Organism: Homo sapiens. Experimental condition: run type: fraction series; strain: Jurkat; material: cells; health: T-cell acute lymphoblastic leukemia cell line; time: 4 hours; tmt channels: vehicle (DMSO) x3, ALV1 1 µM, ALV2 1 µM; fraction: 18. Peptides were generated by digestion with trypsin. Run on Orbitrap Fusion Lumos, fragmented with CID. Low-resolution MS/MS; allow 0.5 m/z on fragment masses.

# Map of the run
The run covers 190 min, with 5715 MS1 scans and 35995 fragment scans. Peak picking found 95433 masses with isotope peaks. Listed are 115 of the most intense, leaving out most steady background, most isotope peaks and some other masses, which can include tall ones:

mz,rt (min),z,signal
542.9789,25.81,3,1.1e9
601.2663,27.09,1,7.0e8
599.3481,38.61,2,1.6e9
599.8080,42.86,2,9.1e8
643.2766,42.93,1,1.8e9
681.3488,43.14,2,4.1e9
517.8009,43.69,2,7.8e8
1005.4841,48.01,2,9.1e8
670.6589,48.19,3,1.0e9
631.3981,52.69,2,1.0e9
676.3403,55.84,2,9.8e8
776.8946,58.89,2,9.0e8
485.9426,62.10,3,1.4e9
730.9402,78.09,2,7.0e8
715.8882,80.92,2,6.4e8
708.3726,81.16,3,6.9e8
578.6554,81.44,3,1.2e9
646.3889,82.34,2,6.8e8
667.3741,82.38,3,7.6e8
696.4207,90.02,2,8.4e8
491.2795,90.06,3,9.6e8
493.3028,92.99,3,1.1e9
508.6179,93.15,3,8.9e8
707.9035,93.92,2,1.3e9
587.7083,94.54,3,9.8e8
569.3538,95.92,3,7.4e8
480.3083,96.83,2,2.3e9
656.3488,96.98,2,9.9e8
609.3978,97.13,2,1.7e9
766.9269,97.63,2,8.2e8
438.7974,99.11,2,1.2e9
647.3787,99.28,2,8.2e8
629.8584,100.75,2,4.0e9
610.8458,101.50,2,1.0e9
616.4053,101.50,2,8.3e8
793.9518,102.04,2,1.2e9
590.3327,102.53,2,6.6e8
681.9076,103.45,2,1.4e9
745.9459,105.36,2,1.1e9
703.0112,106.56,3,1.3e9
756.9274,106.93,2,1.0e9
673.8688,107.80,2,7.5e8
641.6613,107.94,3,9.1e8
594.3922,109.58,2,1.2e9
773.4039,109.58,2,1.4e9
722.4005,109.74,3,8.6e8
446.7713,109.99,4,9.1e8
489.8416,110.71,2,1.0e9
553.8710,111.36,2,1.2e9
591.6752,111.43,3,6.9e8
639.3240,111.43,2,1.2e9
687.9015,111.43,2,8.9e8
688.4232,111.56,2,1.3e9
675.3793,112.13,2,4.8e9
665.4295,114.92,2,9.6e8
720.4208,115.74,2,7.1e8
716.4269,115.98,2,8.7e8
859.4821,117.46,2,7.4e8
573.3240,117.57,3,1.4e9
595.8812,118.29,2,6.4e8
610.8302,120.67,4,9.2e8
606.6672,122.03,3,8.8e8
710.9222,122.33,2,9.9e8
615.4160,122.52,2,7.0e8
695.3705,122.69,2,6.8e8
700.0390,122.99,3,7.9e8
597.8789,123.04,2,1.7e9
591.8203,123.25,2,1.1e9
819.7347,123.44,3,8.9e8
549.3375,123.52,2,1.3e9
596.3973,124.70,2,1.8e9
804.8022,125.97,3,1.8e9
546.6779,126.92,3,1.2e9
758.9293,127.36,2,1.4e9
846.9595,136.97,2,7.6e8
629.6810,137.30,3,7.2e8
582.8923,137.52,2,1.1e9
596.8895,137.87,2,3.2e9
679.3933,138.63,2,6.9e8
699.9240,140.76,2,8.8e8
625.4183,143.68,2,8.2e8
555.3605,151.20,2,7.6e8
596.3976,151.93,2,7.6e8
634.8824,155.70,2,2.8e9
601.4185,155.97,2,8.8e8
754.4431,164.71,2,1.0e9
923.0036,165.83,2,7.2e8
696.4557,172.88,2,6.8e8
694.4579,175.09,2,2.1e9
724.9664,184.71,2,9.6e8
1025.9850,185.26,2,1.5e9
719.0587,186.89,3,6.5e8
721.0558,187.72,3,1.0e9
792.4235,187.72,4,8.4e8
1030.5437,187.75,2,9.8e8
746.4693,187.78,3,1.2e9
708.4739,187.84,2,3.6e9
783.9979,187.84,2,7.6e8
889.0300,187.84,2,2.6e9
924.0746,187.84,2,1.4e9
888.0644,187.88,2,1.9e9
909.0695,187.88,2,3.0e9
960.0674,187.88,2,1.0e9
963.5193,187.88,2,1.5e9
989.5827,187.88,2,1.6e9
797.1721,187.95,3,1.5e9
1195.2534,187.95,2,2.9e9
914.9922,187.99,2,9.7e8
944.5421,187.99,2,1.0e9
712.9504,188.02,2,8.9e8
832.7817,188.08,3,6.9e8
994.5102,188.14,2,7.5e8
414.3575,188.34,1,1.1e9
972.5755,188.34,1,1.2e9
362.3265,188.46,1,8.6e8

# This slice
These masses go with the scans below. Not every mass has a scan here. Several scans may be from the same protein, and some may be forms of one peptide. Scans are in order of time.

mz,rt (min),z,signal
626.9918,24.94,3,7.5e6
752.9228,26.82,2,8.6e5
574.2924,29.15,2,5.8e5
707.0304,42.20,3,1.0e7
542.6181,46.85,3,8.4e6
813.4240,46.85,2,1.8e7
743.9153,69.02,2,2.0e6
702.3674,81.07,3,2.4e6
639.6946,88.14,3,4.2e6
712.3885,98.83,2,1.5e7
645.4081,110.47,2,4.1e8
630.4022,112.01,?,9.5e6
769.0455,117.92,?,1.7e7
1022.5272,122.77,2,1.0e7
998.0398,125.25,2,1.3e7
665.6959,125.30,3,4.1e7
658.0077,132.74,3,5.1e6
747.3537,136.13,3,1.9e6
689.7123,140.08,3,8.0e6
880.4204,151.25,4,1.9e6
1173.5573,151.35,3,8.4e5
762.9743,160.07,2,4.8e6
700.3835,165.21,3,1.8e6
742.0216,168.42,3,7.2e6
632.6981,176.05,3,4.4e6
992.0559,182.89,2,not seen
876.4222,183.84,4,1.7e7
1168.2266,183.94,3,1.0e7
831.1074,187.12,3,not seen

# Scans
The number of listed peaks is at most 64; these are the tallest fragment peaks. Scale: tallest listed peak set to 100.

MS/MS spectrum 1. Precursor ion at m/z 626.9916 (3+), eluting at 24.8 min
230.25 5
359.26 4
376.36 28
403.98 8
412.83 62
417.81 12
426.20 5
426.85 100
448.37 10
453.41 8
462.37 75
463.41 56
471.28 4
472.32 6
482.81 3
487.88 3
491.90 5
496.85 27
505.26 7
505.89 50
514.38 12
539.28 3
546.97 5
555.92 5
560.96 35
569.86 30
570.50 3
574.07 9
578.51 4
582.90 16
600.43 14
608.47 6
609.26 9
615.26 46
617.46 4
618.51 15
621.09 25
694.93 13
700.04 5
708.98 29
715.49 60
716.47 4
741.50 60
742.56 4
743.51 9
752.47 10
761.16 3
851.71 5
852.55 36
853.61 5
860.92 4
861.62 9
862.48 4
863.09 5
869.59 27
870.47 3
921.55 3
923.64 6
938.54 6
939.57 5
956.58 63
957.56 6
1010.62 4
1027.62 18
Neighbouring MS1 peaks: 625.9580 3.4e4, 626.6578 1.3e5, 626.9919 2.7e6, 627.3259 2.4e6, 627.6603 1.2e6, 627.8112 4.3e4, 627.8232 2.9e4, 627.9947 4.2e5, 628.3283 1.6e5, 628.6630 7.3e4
Top candidate: [TMT6plex]-EIQDHASQDYSK[TMT6plex] (0.99)
Fragment annotation:
ion	m/z
y1	376.36
y2	463.41
y4	741.50
y5	869.59
y6	956.58
y7	1027.62
y7++	514.38
y8++	582.90
y11++	761.16
b1	359.26
b2	472.32
b3	600.43
b4	715.49
b5	852.55
b5++	426.85
b6	923.64
b6++	462.37
b7	1010.62
b7++	505.89
b8++	569.86
b10++	708.98
y3-H2O	608.47
y6-H2O	938.54
y8-H2O++	574.07
b7-H2O++	496.85
b8-H2O++	560.96
b9-H2O++	618.51
b11-H2O++	743.51
precursor-H2O+++	621.09
b4 13C	716.47
y4 13C	742.56
b5 13C	853.61
y5 13C	870.47
y6 13C	957.56

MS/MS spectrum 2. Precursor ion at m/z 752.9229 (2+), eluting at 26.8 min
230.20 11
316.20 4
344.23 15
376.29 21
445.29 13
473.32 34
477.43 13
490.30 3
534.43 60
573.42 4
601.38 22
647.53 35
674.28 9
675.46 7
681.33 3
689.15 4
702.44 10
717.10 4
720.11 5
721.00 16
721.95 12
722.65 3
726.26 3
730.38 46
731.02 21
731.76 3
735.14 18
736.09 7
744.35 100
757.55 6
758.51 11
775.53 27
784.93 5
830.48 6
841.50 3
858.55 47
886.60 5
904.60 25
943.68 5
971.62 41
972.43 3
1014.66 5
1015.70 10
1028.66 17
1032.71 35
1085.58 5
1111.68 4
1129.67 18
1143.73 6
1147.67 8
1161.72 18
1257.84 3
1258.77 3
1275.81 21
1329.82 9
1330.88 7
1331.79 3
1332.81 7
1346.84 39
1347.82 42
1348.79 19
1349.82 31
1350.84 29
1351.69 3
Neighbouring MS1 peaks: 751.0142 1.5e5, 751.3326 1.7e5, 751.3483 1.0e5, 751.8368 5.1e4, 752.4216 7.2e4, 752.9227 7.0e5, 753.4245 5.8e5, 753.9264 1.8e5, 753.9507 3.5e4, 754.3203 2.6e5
Top candidate: [TMT6plex]-NEQEQLGTK[TMT6plex] (0.99)
Fragment annotation:
ion	m/z
y1	376.29
y2	477.43
y3	534.43
y4	647.53
y5	775.53
y6	904.60
y7	1032.71
y8	1161.72
b1	344.23
b2	473.32
b3	601.38
b4	730.38
b5	858.55
b6	971.62
b7	1028.66
b8	1129.67
y5-H2O	757.55
y5-NH3	758.51
y6-H2O	886.60
y7-H2O	1014.66
y7-NH3	1015.70
y8-H2O	1143.73
b5-NH3	841.50
b8-H2O	1111.68
a1	316.20
a2	445.29
a3	573.42
a4	702.44
a5	830.48
a6	943.68
precursor-H2O++	744.35
b6 13C	972.43

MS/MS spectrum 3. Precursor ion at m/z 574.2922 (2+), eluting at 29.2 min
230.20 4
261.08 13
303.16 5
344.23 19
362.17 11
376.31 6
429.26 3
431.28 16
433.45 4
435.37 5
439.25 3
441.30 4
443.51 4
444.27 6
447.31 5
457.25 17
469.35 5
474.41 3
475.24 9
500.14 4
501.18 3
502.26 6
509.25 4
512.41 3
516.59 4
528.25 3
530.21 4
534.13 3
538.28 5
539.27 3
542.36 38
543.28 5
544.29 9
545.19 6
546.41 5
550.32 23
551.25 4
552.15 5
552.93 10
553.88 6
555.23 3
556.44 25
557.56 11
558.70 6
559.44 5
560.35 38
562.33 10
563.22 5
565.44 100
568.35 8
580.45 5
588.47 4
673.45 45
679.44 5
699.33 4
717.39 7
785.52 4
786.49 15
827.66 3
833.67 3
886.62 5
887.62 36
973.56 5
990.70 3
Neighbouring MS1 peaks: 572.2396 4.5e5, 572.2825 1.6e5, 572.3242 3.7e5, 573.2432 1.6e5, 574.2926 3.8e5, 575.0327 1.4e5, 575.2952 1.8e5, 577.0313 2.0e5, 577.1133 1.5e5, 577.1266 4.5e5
Top candidate: METILEQQR (0.99)
Fragment annotation:
ion	m/z
y2	303.16
y3	431.28
y4	560.35
y5	673.45
y6	786.49
y7	887.62
y7++	444.27
b2	261.08
b3	362.17
b4	475.24
b5	588.47
b6	717.39
b8	973.56
b3-H2O	344.23
b4-H2O	457.25
b6-H2O	699.33
a4	447.31
precursor-H2O++	565.44

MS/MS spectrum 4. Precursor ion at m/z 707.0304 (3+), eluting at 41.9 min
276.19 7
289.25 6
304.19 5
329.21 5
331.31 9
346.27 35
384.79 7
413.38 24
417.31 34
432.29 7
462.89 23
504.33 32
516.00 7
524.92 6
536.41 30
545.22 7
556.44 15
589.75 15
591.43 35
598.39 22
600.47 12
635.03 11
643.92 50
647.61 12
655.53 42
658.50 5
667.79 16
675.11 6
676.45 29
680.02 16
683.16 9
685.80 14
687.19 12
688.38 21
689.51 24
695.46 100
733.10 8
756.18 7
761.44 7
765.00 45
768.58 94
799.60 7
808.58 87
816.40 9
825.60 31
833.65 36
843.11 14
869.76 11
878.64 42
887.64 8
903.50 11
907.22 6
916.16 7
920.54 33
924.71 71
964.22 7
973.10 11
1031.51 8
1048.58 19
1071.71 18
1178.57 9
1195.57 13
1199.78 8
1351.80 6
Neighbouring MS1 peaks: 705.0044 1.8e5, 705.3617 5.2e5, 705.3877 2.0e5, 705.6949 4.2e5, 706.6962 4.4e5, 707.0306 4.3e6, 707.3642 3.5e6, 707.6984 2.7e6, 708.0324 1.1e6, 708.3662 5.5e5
Top candidate: [TMT6plex]-TPQVIGVM[Oxidation]QSQNSSAGNR (0.99)
Fragment annotation:
ion	m/z
y2	289.25
y3	346.27
y4	417.31
y5	504.33
y6	591.43
y8	833.65
y9	920.54
y10	1048.58
y10++	524.92
y11	1195.57
y11++	598.39
y13	1351.80
y13++	676.45
y14++	733.10
b1	331.31
b3	556.44
b4	655.53
b5	768.58
b6	825.60
b6++	413.38
b7	924.71
b7++	462.89
b8	1071.71
b8++	536.41
b9	1199.78
b9++	600.47
b10++	643.92
b12++	765.00
b13++	808.58
b15++	887.64
b16++	916.16
b17++	973.10
y3-NH3	329.21
y7-NH3	688.38
y8-NH3	816.40
y9-NH3	903.50
y10-NH3	1031.51
y10-H2O++	516.00
y11-NH3	1178.57
b10-H2O++	635.03
b12-H2O++	756.18
b13-H2O++	799.60
b14-H2O++	843.11
b15-H2O++	878.64
b16-H2O++	907.22
b17-H2O++	964.22

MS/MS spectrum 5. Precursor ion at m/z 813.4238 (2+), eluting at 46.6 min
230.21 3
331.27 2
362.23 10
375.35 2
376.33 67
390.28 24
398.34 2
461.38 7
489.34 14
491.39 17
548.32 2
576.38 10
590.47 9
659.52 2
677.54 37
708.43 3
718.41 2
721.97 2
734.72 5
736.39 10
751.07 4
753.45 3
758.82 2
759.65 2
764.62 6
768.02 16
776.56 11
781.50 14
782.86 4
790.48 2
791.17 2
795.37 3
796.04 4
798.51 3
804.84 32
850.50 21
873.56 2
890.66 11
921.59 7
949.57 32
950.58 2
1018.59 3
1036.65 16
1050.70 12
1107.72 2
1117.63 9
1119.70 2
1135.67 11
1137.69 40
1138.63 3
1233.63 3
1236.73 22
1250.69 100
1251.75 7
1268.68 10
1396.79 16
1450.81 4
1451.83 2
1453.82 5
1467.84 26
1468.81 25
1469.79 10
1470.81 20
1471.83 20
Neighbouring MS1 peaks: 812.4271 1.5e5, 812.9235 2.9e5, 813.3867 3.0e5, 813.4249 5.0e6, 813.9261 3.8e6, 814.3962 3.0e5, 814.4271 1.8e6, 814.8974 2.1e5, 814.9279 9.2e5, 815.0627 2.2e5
Top candidate: [TMT6plex]-C[Carbamidomethyl]VSC[Carbamidomethyl]NVSVDK[TMT6plex] (0.99)
Fragment annotation:
ion	m/z
y1	376.33
y2	491.39
y3	590.47
y4	677.54
y5	776.56
y6	890.66
y7	1050.70
y8	1137.69
y9	1236.73
b1	390.28
b2	489.34
b3	576.38
b4	736.39
b5	850.50
b6	949.57
b7	1036.65
b8	1135.67
b9	1250.69
y4-H2O	659.52
y5-NH3	759.65
y6-NH3	873.56
y8-H2O	1119.70
b4-H2O	718.41
b7-H2O	1018.59
b8-H2O	1117.63
b9-NH3	1233.63
a1	362.23
a2	461.38
a3	548.32
a4	708.43
a6	921.59
precursor-H2O++	804.84
b6 13C	950.58
y8 13C	1138.63
b9 13C	1251.75

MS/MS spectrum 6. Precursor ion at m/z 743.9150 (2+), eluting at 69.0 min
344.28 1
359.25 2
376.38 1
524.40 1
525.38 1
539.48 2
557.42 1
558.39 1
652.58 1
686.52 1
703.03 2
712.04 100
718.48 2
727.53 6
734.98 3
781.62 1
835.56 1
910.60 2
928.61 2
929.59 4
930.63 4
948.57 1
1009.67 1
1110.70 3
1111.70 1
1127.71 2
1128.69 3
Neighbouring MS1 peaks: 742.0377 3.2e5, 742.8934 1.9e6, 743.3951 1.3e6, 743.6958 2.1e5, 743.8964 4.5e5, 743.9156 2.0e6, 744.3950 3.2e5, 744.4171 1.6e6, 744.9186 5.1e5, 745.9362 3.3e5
Top candidate: [TMT6plex]-M[Oxidation]TVEEIYK[TMT6plex] (0.90)
Fragment annotation:
ion	m/z
y1	376.38
y2	539.48
y7	1110.70
b6	948.57
b6-H2O	930.63
precursor-H2O++	734.98

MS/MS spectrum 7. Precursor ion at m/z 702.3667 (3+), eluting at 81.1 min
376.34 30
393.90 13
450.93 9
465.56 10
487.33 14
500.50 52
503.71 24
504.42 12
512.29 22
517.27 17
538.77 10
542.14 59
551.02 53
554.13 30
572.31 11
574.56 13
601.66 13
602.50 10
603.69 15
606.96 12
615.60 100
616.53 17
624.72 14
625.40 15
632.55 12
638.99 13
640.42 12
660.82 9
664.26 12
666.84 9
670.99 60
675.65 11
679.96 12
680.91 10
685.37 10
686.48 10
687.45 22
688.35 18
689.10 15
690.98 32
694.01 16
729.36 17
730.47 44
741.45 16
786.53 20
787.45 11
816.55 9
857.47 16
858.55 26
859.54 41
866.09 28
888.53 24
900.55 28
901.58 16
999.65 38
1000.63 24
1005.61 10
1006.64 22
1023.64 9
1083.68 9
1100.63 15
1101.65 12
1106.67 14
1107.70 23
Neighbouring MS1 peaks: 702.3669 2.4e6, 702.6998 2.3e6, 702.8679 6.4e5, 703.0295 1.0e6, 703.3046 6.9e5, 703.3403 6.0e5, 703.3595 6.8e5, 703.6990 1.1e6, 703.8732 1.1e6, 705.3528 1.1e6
Top candidate: [TMT6plex]-AAAEDVNVTFED[Dehydrated]QQK[TMT6plex] (0.80); [TMT6plex]-AAAEDVNVTFE[Dehydrated]DQQK[TMT6plex] (0.10)
The doubt is over which residue is modified.
Fragment annotation, assuming the first:
ion	m/z
y1	376.34
y2	504.42
y3	632.55
y5	858.55
y6	1005.61
y7	1106.67
y7++	554.13
y8++	603.69
b5	687.45
b6	786.53
b7	900.55
b7++	450.93
b8	999.65
b8++	500.50
b9	1100.63
b9++	551.02
b9-H2O++	542.14
b10-H2O++	615.60
b6 13C	787.45
b7 13C	901.58
b8 13C	1000.63
b9 13C	1101.65

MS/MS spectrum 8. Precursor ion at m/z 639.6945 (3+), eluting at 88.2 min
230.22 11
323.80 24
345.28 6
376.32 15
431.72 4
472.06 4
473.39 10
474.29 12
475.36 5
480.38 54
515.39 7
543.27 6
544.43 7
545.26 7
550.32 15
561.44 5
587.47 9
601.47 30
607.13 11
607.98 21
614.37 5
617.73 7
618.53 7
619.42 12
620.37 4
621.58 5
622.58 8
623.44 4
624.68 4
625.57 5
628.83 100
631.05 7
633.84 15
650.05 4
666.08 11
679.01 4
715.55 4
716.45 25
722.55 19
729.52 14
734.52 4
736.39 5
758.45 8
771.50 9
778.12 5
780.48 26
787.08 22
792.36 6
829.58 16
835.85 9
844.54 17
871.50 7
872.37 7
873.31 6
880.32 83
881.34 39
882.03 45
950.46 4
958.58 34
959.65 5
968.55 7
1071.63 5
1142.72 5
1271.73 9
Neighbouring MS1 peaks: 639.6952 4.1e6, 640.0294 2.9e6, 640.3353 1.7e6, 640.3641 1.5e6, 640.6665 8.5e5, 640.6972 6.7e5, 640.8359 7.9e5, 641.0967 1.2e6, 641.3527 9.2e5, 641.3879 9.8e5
Top candidate: [TMT6plex]-DELELELAENRK[TMT6plex] (0.99)
Fragment annotation:
ion	m/z
y1	376.32
y3++	323.80
y6++	480.38
y8++	601.47
y9++	666.08
y10++	722.55
y11++	787.08
b1	345.28
b2	474.29
b3	587.47
b4	716.45
b6	958.58
b7	1071.63
b8	1142.72
b9	1271.73
b11++	771.50
y2-NH3	515.39
y4-NH3	758.45
y11-H2O++	778.12
b5 or y5-NH3	829.58
precursor-H2O+++	633.84
b2 13C	475.36

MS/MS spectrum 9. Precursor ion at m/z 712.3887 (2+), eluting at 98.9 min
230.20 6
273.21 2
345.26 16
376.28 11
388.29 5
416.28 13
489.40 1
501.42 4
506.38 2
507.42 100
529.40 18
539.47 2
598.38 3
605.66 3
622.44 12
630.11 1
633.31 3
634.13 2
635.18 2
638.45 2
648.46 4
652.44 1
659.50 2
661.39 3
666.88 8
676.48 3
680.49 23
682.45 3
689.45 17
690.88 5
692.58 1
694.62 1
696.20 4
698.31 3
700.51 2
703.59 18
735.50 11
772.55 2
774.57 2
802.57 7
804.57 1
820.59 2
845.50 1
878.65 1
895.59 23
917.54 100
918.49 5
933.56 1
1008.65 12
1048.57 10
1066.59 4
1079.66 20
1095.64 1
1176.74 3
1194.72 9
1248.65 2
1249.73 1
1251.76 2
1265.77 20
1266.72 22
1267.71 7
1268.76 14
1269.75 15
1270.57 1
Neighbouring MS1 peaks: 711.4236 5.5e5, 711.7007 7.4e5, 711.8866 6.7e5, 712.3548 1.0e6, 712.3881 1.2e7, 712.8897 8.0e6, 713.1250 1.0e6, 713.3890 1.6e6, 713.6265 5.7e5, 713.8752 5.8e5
Top candidate: [TMT6plex]-DALC[Carbamidomethyl]LDMK[TMT6plex] (0.99)
Fragment annotation:
ion	m/z
y1	376.28
y2	507.42
y3	622.44
y4	735.50
y5	895.59
y6	1008.65
y7	1079.66
b1	345.26
b2	416.28
b3	529.40
b4	689.45
b5	802.57
b6	917.54
b7	1048.57
y2-H2O	489.40
a2	388.29
a3	501.42
a4	661.39
precursor-H2O++	703.59
b6 13C	918.49

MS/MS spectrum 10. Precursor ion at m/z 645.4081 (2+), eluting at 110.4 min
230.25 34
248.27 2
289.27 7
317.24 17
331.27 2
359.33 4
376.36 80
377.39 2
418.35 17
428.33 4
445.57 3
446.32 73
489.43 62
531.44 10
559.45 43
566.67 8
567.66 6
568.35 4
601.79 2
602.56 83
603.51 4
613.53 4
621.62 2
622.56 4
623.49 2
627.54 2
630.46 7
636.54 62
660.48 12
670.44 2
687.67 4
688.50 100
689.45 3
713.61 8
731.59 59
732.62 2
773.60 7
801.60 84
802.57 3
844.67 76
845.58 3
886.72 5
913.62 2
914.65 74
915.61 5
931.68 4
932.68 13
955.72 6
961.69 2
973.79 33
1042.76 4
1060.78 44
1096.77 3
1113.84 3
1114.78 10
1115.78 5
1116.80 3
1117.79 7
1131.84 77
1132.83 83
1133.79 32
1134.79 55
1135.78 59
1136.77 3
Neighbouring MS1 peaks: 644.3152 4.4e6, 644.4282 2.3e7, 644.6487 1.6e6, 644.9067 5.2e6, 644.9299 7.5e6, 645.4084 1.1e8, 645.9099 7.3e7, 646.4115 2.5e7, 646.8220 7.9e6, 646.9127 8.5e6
Top candidate: [TMT6plex]-SELELLK[TMT6plex] (0.70); [TMT6plex]-SELEILK[TMT6plex] (0.30)
The I/L forms fit the peaks equally well.
Fragment annotation, assuming the first:
ion	m/z
y1	376.36
y2	489.43
y3	602.56
y4	731.59
y5	844.67
y6	973.79
b1	317.24
b2	446.32
b3	559.45
b4	688.50
b5	801.60
b6	914.65
y1-NH3	359.33
y4-H2O	713.61
y6-H2O	955.72
b2-H2O	428.33
b4-H2O	670.44
a1	289.27
a2	418.35
a3	531.44
a4	660.48
a5	773.60
a6	886.72
precursor-H2O++	636.54
y1 13C	377.39
y3 13C	603.51
b4 13C	689.45
y4 13C	732.62
b5 13C	802.57
y5 13C	845.58
b6 13C	915.61

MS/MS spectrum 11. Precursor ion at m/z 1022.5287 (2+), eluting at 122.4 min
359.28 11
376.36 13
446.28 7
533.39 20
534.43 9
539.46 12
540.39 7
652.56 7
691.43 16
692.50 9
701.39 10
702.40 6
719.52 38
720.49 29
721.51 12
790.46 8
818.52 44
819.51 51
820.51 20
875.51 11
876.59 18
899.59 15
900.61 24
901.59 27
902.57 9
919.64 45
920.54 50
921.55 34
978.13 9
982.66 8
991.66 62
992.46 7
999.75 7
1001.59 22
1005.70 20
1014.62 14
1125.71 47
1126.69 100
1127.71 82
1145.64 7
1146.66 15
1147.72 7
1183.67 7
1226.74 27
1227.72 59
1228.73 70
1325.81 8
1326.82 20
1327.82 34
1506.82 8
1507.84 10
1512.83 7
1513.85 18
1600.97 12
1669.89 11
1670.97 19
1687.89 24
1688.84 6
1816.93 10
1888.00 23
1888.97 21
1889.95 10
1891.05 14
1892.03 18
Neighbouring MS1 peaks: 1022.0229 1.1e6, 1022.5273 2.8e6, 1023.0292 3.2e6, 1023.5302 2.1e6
Top candidate: [TMT6plex]-ESSWVTPESC[Carbamidomethyl]LYK[TMT6plex] (0.99)
Fragment annotation:
ion	m/z
y1	376.36
y2	539.46
y3	652.56
y5	899.59
y7	1125.71
y8	1226.74
y9	1325.81
b1	359.28
b2	446.28
b3	533.39
b4	719.52
b5	818.52
b6	919.64
b8	1145.64
b4-H2O	701.39
b6-H2O	901.59
a4	691.43
a5	790.46
b3 13C	534.43
b6-H2O 13C	902.57

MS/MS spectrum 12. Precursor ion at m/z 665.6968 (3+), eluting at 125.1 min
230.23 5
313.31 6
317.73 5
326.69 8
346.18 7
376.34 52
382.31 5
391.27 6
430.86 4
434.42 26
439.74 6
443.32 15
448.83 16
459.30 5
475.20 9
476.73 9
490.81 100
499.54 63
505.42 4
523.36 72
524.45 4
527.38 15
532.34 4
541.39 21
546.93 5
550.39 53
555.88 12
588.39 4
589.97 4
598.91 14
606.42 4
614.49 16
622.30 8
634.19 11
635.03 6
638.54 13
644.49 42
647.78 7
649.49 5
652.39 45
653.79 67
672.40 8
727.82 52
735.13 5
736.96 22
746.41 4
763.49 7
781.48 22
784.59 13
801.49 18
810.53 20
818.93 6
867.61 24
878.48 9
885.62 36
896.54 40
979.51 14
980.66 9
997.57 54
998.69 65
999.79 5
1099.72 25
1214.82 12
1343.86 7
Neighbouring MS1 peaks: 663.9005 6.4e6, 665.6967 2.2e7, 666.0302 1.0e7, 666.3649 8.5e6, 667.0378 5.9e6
Top candidate: [TMT6plex]-PSLSLGTITDEEM[Oxidation]K[TMT6plex] (0.95)
Fragment annotation:
ion	m/z
y1	376.34
y2	523.36
y3	652.39
y3++	326.69
y4	781.48
y4++	391.27
y5	896.54
y5++	448.83
y6	997.57
y7++	555.88
y8++	606.42
y11++	735.13
b3	527.38
b4	614.49
b6	784.59
b7	885.62
b7++	443.32
b8	998.69
b9	1099.72
b9++	550.39
b10	1214.82
b11	1343.86
b11++	672.40
b12++	736.96
b13++	810.53
y2-H2O	505.42
y4-H2O	763.49
y5-H2O	878.48
y6-H2O	979.51
y7-H2O++	546.93
b7-H2O	867.61
b7-H2O++	434.42
b8-H2O++	490.81
b9-H2O++	541.39
b10-H2O++	598.91
b13-H2O++	801.49
y2 13C	524.45
y6-H2O 13C	980.66
b8 13C	999.79

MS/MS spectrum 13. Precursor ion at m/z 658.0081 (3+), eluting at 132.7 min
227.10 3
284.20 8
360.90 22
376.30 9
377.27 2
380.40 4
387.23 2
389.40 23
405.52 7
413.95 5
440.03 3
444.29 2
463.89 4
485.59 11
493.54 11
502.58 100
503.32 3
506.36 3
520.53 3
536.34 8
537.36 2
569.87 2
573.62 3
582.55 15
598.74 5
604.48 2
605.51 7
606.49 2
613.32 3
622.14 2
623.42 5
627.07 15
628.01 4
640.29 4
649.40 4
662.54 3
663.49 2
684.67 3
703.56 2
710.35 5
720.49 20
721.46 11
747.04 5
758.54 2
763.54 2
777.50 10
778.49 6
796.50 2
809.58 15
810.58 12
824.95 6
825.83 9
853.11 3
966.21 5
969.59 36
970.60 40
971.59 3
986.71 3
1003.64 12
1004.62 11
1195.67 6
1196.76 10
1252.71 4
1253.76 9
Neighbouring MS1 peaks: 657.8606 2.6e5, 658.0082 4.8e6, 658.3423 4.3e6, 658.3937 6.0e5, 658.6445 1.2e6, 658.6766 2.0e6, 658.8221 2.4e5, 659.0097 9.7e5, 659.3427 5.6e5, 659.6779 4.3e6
Top candidate: [TMT6plex]-YLVGFC[Carbamidomethyl]PEGPSC[Carbamidomethyl]K[TMT6plex] (0.99)
Fragment annotation:
ion	m/z
y1	376.30
y2	536.34
y3	623.42
y4	720.49
y4++	360.90
y5	777.50
y5++	389.40
y7	1003.64
y7++	502.58
y8++	582.55
b2	506.36
b3	605.51
b4	662.54
b5	809.58
b6	969.59
b6++	485.59
b8	1195.67
b9	1252.71
b9++	627.07
y7-H2O++	493.54
y1 13C	377.27
y2 13C	537.36
y4 13C	721.46
y5 13C	778.49

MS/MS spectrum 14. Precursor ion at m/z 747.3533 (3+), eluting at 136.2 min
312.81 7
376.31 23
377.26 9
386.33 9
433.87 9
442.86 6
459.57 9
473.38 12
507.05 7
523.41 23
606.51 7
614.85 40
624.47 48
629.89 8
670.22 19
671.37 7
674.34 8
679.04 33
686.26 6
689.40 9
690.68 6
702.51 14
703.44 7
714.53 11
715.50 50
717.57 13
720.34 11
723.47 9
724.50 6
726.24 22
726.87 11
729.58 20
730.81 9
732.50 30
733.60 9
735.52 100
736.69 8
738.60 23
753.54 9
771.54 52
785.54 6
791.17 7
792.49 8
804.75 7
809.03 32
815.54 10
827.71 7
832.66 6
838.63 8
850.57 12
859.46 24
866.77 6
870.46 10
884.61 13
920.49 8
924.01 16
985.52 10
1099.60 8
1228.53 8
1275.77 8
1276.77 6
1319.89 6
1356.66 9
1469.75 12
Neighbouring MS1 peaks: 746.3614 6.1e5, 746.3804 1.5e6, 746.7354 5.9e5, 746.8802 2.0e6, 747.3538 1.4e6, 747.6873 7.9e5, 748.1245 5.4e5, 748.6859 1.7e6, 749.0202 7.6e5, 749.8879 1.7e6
Top candidate: [TMT6plex]-DMC[Carbamidomethyl]SFDNEQLFTM[Oxidation]K[TMT6plex] (0.99)
Fragment annotation:
ion	m/z
y1	376.31
y2	523.41
y3	624.47
y3++	312.81
y4	771.54
y4++	386.33
y5	884.61
y5++	442.86
y6++	507.05
y9++	686.26
b4	723.47
b5	870.46
b6	985.52
b7	1099.60
b8	1228.53
b8++	614.85
b9	1356.66
b9++	679.04
b10	1469.75
b10++	735.52
b11++	809.03
b12++	859.46
y4-H2O	753.54
b12-H2O++	850.57
b13-H2O++	924.01

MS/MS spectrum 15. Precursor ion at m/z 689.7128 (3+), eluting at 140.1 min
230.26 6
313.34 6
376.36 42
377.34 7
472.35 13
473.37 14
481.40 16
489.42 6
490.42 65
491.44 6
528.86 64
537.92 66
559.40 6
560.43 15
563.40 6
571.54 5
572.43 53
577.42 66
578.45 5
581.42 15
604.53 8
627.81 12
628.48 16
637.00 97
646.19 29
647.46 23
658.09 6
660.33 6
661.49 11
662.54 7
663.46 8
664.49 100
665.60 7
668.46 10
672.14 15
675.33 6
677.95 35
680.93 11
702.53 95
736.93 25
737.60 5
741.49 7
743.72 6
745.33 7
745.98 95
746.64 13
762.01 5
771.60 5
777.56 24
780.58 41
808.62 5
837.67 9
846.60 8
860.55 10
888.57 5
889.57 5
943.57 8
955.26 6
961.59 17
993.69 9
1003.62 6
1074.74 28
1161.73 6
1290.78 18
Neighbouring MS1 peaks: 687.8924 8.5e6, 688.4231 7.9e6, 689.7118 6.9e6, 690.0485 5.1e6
Top candidate: [TMT6plex]-VTDSLDTLSEISSNK[TMT6plex] (0.99)
Fragment annotation:
ion	m/z
y1	376.36
y2	490.42
y3	577.42
y4	664.49
y5	777.56
y7	993.69
y9++	604.53
y12++	762.01
b6	860.55
b7	961.59
b7++	481.40
b8	1074.74
b8++	537.92
b9	1161.73
b9++	581.42
b10	1290.78
b10++	646.19
b11++	702.53
b12++	745.98
b14++	846.60
y2-NH3	473.37
y3-H2O	559.40
y3-NH3	560.43
y4-NH3	647.46
y6-H2O	888.57
b7-H2O	943.57
b8-H2O++	528.86
b9-H2O++	572.43
b10-H2O++	637.00
b12-H2O++	736.93
b13-H2O++	780.58
b14-H2O++	837.67
y2-H2O or b7-H2O++	472.35
y1 13C	377.34
y2 13C	491.44
y3 13C	578.45
y4 13C	665.60

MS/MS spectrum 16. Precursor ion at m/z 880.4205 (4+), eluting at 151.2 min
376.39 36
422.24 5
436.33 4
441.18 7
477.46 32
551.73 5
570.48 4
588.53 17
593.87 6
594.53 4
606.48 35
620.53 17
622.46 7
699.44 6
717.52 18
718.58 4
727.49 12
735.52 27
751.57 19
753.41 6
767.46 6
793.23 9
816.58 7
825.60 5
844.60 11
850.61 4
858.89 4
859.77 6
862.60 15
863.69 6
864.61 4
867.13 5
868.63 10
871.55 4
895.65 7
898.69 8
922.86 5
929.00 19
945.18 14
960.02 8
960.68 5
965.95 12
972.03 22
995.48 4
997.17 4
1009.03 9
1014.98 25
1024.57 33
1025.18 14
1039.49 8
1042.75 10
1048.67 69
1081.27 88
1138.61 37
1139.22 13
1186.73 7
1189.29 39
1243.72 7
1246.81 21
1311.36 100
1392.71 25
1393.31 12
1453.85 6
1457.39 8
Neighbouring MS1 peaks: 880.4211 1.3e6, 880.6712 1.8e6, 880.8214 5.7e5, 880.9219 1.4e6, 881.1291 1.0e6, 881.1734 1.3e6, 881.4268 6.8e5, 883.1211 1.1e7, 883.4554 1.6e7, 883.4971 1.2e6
Top candidate: [TMT6plex]-LM[Oxidation]QQLQDLEEC[Carbamidomethyl]REELDTDEYEETK[TMT6plex] (0.99)
Fragment annotation:
ion	m/z
y1	376.39
y2	477.46
y3	606.48
y4	735.52
y5	898.69
y8	1243.72
y8++	622.46
b5	859.77
b12++	895.65
b13++	960.02
b14++	1024.57
b15++	1081.27
b16++	1138.61
b17++	1189.29
b18++	1246.81
b19++	1311.36
b20++	1392.71
b21++	1457.39
y3-H2O	588.53
y4-H2O	717.52
y10-H2O	1453.85
y4-H2O 13C	718.58

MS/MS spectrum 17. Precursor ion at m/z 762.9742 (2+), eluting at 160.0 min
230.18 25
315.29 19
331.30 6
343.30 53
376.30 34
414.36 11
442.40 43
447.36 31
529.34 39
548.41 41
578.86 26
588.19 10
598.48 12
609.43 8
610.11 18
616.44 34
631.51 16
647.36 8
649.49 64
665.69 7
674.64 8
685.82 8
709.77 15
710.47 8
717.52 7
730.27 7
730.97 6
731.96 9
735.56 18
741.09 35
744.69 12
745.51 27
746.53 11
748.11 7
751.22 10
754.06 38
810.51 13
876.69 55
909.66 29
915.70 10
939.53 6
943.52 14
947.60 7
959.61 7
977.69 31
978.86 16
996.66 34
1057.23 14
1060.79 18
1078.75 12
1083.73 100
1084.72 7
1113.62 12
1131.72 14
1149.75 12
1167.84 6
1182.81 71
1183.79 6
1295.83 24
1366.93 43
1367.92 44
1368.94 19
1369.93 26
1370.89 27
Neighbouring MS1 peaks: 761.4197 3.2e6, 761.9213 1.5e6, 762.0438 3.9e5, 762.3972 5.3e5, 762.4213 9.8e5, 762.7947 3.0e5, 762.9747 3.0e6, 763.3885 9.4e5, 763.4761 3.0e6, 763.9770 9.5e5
Top candidate: [TMT6plex]-LVSSFLTTAK[TMT6plex] (0.99)
Fragment annotation:
ion	m/z
y1	376.30
y2	447.36
y3	548.41
y4	649.49
y6	909.66
y7	996.66
y8	1083.73
y9	1182.81
b1	343.30
b2	442.40
b3	529.34
b4	616.44
b6	876.69
b7	977.69
b8	1078.75
b9	1149.75
y4-H2O	631.51
b4-H2O	598.48
b7-H2O	959.61
b9-H2O	1131.72
a1	315.29
a2	414.36
a5	735.56
b5-H2O or y5-NH3	745.51
precursor-H2O++	754.06
b7 13C	978.86
y8 13C	1084.72
y9 13C	1183.79

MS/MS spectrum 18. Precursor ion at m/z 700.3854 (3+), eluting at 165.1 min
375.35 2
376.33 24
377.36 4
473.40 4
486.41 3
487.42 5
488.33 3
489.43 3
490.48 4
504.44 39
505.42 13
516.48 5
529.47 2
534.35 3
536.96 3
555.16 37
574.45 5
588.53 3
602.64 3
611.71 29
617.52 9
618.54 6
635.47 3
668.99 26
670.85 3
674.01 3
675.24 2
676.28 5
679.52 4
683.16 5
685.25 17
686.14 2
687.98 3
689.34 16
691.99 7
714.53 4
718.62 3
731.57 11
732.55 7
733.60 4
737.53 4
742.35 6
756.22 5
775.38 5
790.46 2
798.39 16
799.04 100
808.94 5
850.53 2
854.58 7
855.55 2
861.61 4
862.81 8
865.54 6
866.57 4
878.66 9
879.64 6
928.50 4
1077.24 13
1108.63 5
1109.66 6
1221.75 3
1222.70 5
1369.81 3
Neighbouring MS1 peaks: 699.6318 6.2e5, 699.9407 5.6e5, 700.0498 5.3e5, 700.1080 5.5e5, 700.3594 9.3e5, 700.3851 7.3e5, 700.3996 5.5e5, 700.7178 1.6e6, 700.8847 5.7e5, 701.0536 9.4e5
Top candidate: [TMT6plex]-AAAMYQNELFNLQK[TMT6plex] (0.99)
Fragment annotation:
ion	m/z
y1	376.33
y2	504.44
y3	617.52
y4	731.57
y5	878.66
b4	574.45
b5	737.53
b6	865.54
b7++	490.48
b8	1108.63
b8++	555.16
b9	1221.75
b9++	611.71
b10++	685.25
b12++	798.39
b13++	862.81
y2-H2O	486.41
y2-NH3	487.42
y4-NH3	714.53
y5-NH3	861.61
y1 13C	377.36
y2 13C	505.42
b6 13C	866.57
y5 13C	879.64

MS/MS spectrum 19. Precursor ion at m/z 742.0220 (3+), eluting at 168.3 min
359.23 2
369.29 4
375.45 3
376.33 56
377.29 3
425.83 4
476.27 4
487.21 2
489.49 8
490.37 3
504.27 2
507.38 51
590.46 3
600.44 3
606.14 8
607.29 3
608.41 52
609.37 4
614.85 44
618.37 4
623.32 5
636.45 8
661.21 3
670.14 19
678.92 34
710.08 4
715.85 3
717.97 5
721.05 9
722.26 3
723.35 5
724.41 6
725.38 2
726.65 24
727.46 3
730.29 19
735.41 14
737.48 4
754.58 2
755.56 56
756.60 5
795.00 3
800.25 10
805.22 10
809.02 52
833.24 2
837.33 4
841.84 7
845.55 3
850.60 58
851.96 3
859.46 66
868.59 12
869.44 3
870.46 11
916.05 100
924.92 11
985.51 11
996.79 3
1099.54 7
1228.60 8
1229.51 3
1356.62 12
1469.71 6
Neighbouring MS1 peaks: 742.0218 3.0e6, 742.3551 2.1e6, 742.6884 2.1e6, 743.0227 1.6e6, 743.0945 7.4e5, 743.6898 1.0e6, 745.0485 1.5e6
Compared with scan 14, the neutral mass is about 15.99 Da lighter. Shared peaks include that scan's b8++, b9, b9++, b10, b10++, b11++, b12++ and y1. Shifted by that mass: that scan's y2 to 507.38, y3 to 608.41, y4 to 755.56, y5 to 868.59.
Top candidate: [TMT6plex]-DMC[Carbamidomethyl]SFDNEQLFTMK[TMT6plex] (0.99)
Fragment annotation:
ion	m/z
y1	376.33
y2	507.38
y3	608.41
y4	755.56
y5	868.59
y6	996.79
y11++	795.00
b2	476.27
b3	636.45
b4	723.35
b5	870.46
b6	985.51
b7	1099.54
b8	1228.60
b8++	614.85
b9	1356.62
b9++	678.92
b10	1469.71
b10++	735.41
b11++	809.02
b12++	859.46
b13++	924.92
y3-H2O	590.46
y4-H2O	737.48
b3-H2O	618.37
b9-H2O++	670.14
b10-H2O++	726.65
b11-H2O++	800.25
b13-H2O++	916.05
b12-H2O++ or y5-H2O	850.60
y1 13C	377.29
y3 13C	609.37
y4 13C	756.60
y5 13C	869.44
b8 13C	1229.51

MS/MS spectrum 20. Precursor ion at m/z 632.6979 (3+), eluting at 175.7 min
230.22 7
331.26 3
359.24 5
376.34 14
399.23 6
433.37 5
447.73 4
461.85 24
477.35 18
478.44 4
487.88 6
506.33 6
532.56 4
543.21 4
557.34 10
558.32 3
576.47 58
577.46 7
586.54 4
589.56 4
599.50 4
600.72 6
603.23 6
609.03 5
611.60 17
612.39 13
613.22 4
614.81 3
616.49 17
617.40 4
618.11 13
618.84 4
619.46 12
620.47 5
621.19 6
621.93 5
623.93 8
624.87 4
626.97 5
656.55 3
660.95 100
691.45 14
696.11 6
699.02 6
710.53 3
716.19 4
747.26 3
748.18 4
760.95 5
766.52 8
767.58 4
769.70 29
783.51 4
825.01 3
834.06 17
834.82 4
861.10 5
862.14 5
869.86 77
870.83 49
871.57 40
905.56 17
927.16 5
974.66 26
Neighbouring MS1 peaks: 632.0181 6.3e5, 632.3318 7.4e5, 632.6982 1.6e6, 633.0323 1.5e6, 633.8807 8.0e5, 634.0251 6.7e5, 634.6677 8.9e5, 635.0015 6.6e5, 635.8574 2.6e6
Top candidate: [TMT6plex]-Q[Deamidated]FLFRPWDVTK[TMT6plex] (0.99)
Fragment annotation:
ion	m/z
y1	376.34
y2	477.35
y3	576.47
y4	691.45
y6	974.66
y6++	487.88
y9++	696.11
y10++	769.70
b1	359.24
b2	506.33
b3	619.46
b4	766.52
b5++	461.85
b8++	660.95
b9++	710.53
b5-NH3	905.56
a1	331.26
y3 13C	577.46
b3 13C	620.47
b4 13C	767.58

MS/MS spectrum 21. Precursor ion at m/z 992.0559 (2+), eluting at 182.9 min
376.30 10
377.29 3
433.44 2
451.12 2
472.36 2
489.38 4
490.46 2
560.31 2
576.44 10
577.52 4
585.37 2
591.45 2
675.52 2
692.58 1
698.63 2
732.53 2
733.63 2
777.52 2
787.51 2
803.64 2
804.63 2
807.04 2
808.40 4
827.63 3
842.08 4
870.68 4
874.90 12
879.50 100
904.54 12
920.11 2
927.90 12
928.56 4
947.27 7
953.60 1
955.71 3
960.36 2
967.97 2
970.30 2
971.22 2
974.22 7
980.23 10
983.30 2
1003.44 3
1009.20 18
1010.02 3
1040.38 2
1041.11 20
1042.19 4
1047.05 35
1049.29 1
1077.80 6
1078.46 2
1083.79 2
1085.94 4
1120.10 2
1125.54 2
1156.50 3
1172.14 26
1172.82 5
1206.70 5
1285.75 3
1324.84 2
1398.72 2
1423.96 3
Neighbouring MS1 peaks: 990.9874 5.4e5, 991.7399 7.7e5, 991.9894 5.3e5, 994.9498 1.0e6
Top candidate: [TMT6plex]-LEILQ[Deamidated]QQLQVANEAR (0.85)
Fragment annotation:
ion	m/z
y4	489.38
y5	560.31
y7	787.51
y10	1156.50
y11	1285.75
y12	1398.72
b3	585.37
b5	827.63
b6	955.71
b7	1083.79
b9	1324.84
b10	1423.96

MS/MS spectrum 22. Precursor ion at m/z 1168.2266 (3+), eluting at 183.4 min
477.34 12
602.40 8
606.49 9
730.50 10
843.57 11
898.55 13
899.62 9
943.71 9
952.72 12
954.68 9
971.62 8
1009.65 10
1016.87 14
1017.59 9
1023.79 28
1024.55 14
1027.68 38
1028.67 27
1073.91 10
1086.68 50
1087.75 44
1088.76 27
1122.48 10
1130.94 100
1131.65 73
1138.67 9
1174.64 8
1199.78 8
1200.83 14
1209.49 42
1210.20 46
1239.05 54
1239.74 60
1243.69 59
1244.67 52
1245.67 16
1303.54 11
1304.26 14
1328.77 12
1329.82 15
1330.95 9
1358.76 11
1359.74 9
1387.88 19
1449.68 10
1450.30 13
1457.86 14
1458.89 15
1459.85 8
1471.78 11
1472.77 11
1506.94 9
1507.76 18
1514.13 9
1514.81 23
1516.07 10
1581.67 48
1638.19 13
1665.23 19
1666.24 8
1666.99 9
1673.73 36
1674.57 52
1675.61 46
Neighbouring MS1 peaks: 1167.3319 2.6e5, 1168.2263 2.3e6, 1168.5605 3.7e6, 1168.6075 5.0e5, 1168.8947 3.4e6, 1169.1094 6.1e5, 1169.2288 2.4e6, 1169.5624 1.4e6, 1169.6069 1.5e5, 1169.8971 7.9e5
Compared with scan 16, the neutral mass is about 15.99 Da lighter. Recurring here: scan 16's y2, y3, y5 and y8. Moved by the same mass, divided by the ion's charge: that scan's b5 to 843.57, b14++ to 1016.87, b16++ to 1130.94, b18++ to 1239.05, b19++ to 1303.54.
Top candidate: [TMT6plex]-LMQQLQDLEEC[Carbamidomethyl]REELDTDEYEETK[TMT6plex] (0.99)
Fragment annotation:
ion	m/z
y2	477.34
y3	606.49
y5	898.55
y6	1027.68
y8	1243.69
y9	1358.76
y10	1471.78
y14++	1023.79
y17++	1209.49
b3	602.40
b4	730.50
b5	843.57
b6	971.62
b7	1086.68
b8	1199.78
b9	1328.77
b10	1457.86
b14++	1016.87
b16++	1130.94
b18++	1239.05
b19++	1303.54
b22++	1514.13
y6-H2O	1009.65
b6-NH3	954.68
y5 13C	899.62
y6 13C	1028.67
y8 13C	1244.67
y9 13C	1359.74
b10 13C	1458.89
y10 13C	1472.77

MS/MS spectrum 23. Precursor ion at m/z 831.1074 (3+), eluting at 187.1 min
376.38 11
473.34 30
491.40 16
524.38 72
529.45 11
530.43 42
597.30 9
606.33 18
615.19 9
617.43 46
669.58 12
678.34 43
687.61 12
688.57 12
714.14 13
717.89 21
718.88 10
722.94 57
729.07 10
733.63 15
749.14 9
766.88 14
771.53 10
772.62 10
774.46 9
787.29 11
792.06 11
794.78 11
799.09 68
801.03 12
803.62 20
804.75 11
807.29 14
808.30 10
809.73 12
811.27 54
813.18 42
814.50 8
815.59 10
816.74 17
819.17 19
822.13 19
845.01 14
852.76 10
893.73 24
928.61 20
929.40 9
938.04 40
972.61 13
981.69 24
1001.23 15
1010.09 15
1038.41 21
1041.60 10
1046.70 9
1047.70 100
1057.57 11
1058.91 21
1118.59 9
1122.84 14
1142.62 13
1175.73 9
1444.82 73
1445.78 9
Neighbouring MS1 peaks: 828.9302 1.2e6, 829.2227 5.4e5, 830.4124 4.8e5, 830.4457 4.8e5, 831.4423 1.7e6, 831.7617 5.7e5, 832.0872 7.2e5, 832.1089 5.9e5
Top candidate: [TMT6plex]-NFPPDQLTSSGAPFWSGPK[TMT6plex] (0.99)
Fragment annotation:
ion	m/z
y1	376.38
y2	473.34
y3	530.43
y4	617.43
y5	803.62
y7	1047.70
y7++	524.38
y8	1118.59
y9	1175.73
b2	491.40
b6	928.61
b7	1041.60
b8	1142.62
b11++	687.61
b12	1444.82
b12++	722.94
b13++	771.53
b14++	845.01
b15++	938.04
b16++	981.69
b17++	1010.09
b18++	1058.91
b11-H2O++	678.34
b12-H2O++	714.14
b16-H2O++	972.61
y17++ or b17-H2O++	1001.23
y5 13C	804.75
b12 13C	1445.78

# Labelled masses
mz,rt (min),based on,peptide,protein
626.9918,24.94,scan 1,[TMT6plex]-EIQDHASQDYSK[TMT6plex],CD1C
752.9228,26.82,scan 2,[TMT6plex]-NEQEQLGTK[TMT6plex],CD1C
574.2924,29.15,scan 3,METILEQQR,SF3A3
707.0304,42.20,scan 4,[TMT6plex]-TPQVIGVM[Oxidation]QSQNSSAGNR,CPSF4
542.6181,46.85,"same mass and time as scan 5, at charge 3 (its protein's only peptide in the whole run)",[TMT6plex]-C[Carbamidomethyl]VSC[Carbamidomethyl]NVSVDK[TMT6plex],MIS18A (rests on one peptide)
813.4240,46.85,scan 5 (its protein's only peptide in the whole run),[TMT6plex]-C[Carbamidomethyl]VSC[Carbamidomethyl]NVSVDK[TMT6plex],MIS18A (rests on one peptide)
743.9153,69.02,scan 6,[TMT6plex]-M[Oxidation]TVEEIYK[TMT6plex],FLOT1
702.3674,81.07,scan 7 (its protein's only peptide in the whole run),[TMT6plex]-AAAEDVNVTFED[Dehydrated]QQK[TMT6plex] (site uncertain),PFDN4 (rests on one peptide)
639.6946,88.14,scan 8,[TMT6plex]-DELELELAENRK[TMT6plex],NUMA1
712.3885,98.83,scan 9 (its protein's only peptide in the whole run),[TMT6plex]-DALC[Carbamidomethyl]LDMK[TMT6plex],LCOR (rests on one peptide)
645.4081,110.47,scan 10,[TMT6plex]-SELELLK[TMT6plex] (I or L uncertain),PM20D2 (or a close relative)
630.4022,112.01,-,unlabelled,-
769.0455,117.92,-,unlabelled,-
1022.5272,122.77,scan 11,[TMT6plex]-ESSWVTPESC[Carbamidomethyl]LYK[TMT6plex],IQGAP2
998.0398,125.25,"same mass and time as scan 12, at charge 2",[TMT6plex]-PSLSLGTITDEEM[Oxidation]K[TMT6plex],NUMA1
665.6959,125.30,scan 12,[TMT6plex]-PSLSLGTITDEEM[Oxidation]K[TMT6plex],NUMA1
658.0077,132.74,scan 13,[TMT6plex]-YLVGFC[Carbamidomethyl]PEGPSC[Carbamidomethyl]K[TMT6plex],CPSF4
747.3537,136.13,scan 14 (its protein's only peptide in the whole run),[TMT6plex]-DMC[Carbamidomethyl]SFDNEQLFTM[Oxidation]K[TMT6plex],PRKCI (rests on one peptide)
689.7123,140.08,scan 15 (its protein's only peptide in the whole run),[TMT6plex]-VTDSLDTLSEISSNK[TMT6plex],CLIP4 (rests on one peptide)
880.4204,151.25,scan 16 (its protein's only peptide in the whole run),[TMT6plex]-LM[Oxidation]QQLQDLEEC[Carbamidomethyl]REELDTDEYEETK[TMT6plex],LZIC (rests on one peptide)
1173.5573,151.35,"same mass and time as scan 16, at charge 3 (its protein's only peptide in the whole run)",[TMT6plex]-LM[Oxidation]QQLQDLEEC[Carbamidomethyl]REELDTDEYEETK[TMT6plex],LZIC (rests on one peptide)
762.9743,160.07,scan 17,[TMT6plex]-LVSSFLTTAK[TMT6plex],KANSL1
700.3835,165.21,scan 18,[TMT6plex]-AAAMYQNELFNLQK[TMT6plex],IQGAP2
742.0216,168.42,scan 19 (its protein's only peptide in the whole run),[TMT6plex]-DMC[Carbamidomethyl]SFDNEQLFTMK[TMT6plex],PRKCI (rests on one peptide)
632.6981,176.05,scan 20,[TMT6plex]-Q[Deamidated]FLFRPWDVTK[TMT6plex],UBA1
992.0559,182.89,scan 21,[TMT6plex]-LEILQ[Deamidated]QQLQVANEAR,NUMA1
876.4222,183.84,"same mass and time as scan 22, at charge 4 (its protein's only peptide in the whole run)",[TMT6plex]-LMQQLQDLEEC[Carbamidomethyl]REELDTDEYEETK[TMT6plex],LZIC (rests on one peptide)
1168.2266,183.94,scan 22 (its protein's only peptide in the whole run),[TMT6plex]-LMQQLQDLEEC[Carbamidomethyl]REELDTDEYEETK[TMT6plex],LZIC (rests on one peptide)
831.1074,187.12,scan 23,[TMT6plex]-NFPPDQLTSSGAPFWSGPK[TMT6plex],UBA1

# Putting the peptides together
- Scans 1 and 2: 2 peptides of T-cell surface glycoprotein CD1c (CD1C, P29017). These scans cover residues 98-109 and 242-250 of its 333 residues.
- Scans 4 and 13: 2 peptides of Cleavage and polyadenylation specificity factor subunit 4 (CPSF4, O95639). These scans cover residues 151-163 and 218-235 of its 269 residues.
- Scans 8, 12 and 21: 3 peptides of Nuclear mitotic apparatus protein 1 (NUMA1, Q14980). These scans cover residues 231-242, 617-631 and 1944-1957 of its 2115 residues.
- Scans 11 and 18: 2 peptides of Ras GTPase-activating-like protein IQGAP2 (IQGAP2, Q13576). These scans cover residues 340-353 and 619-631 of its 1575 residues.
- Scans 20 and 23: 2 peptides of Ubiquitin-like modifier-activating enzyme 1 (UBA1, P22314). These scans cover residues 516-526 and 728-746 of its 1058 residues.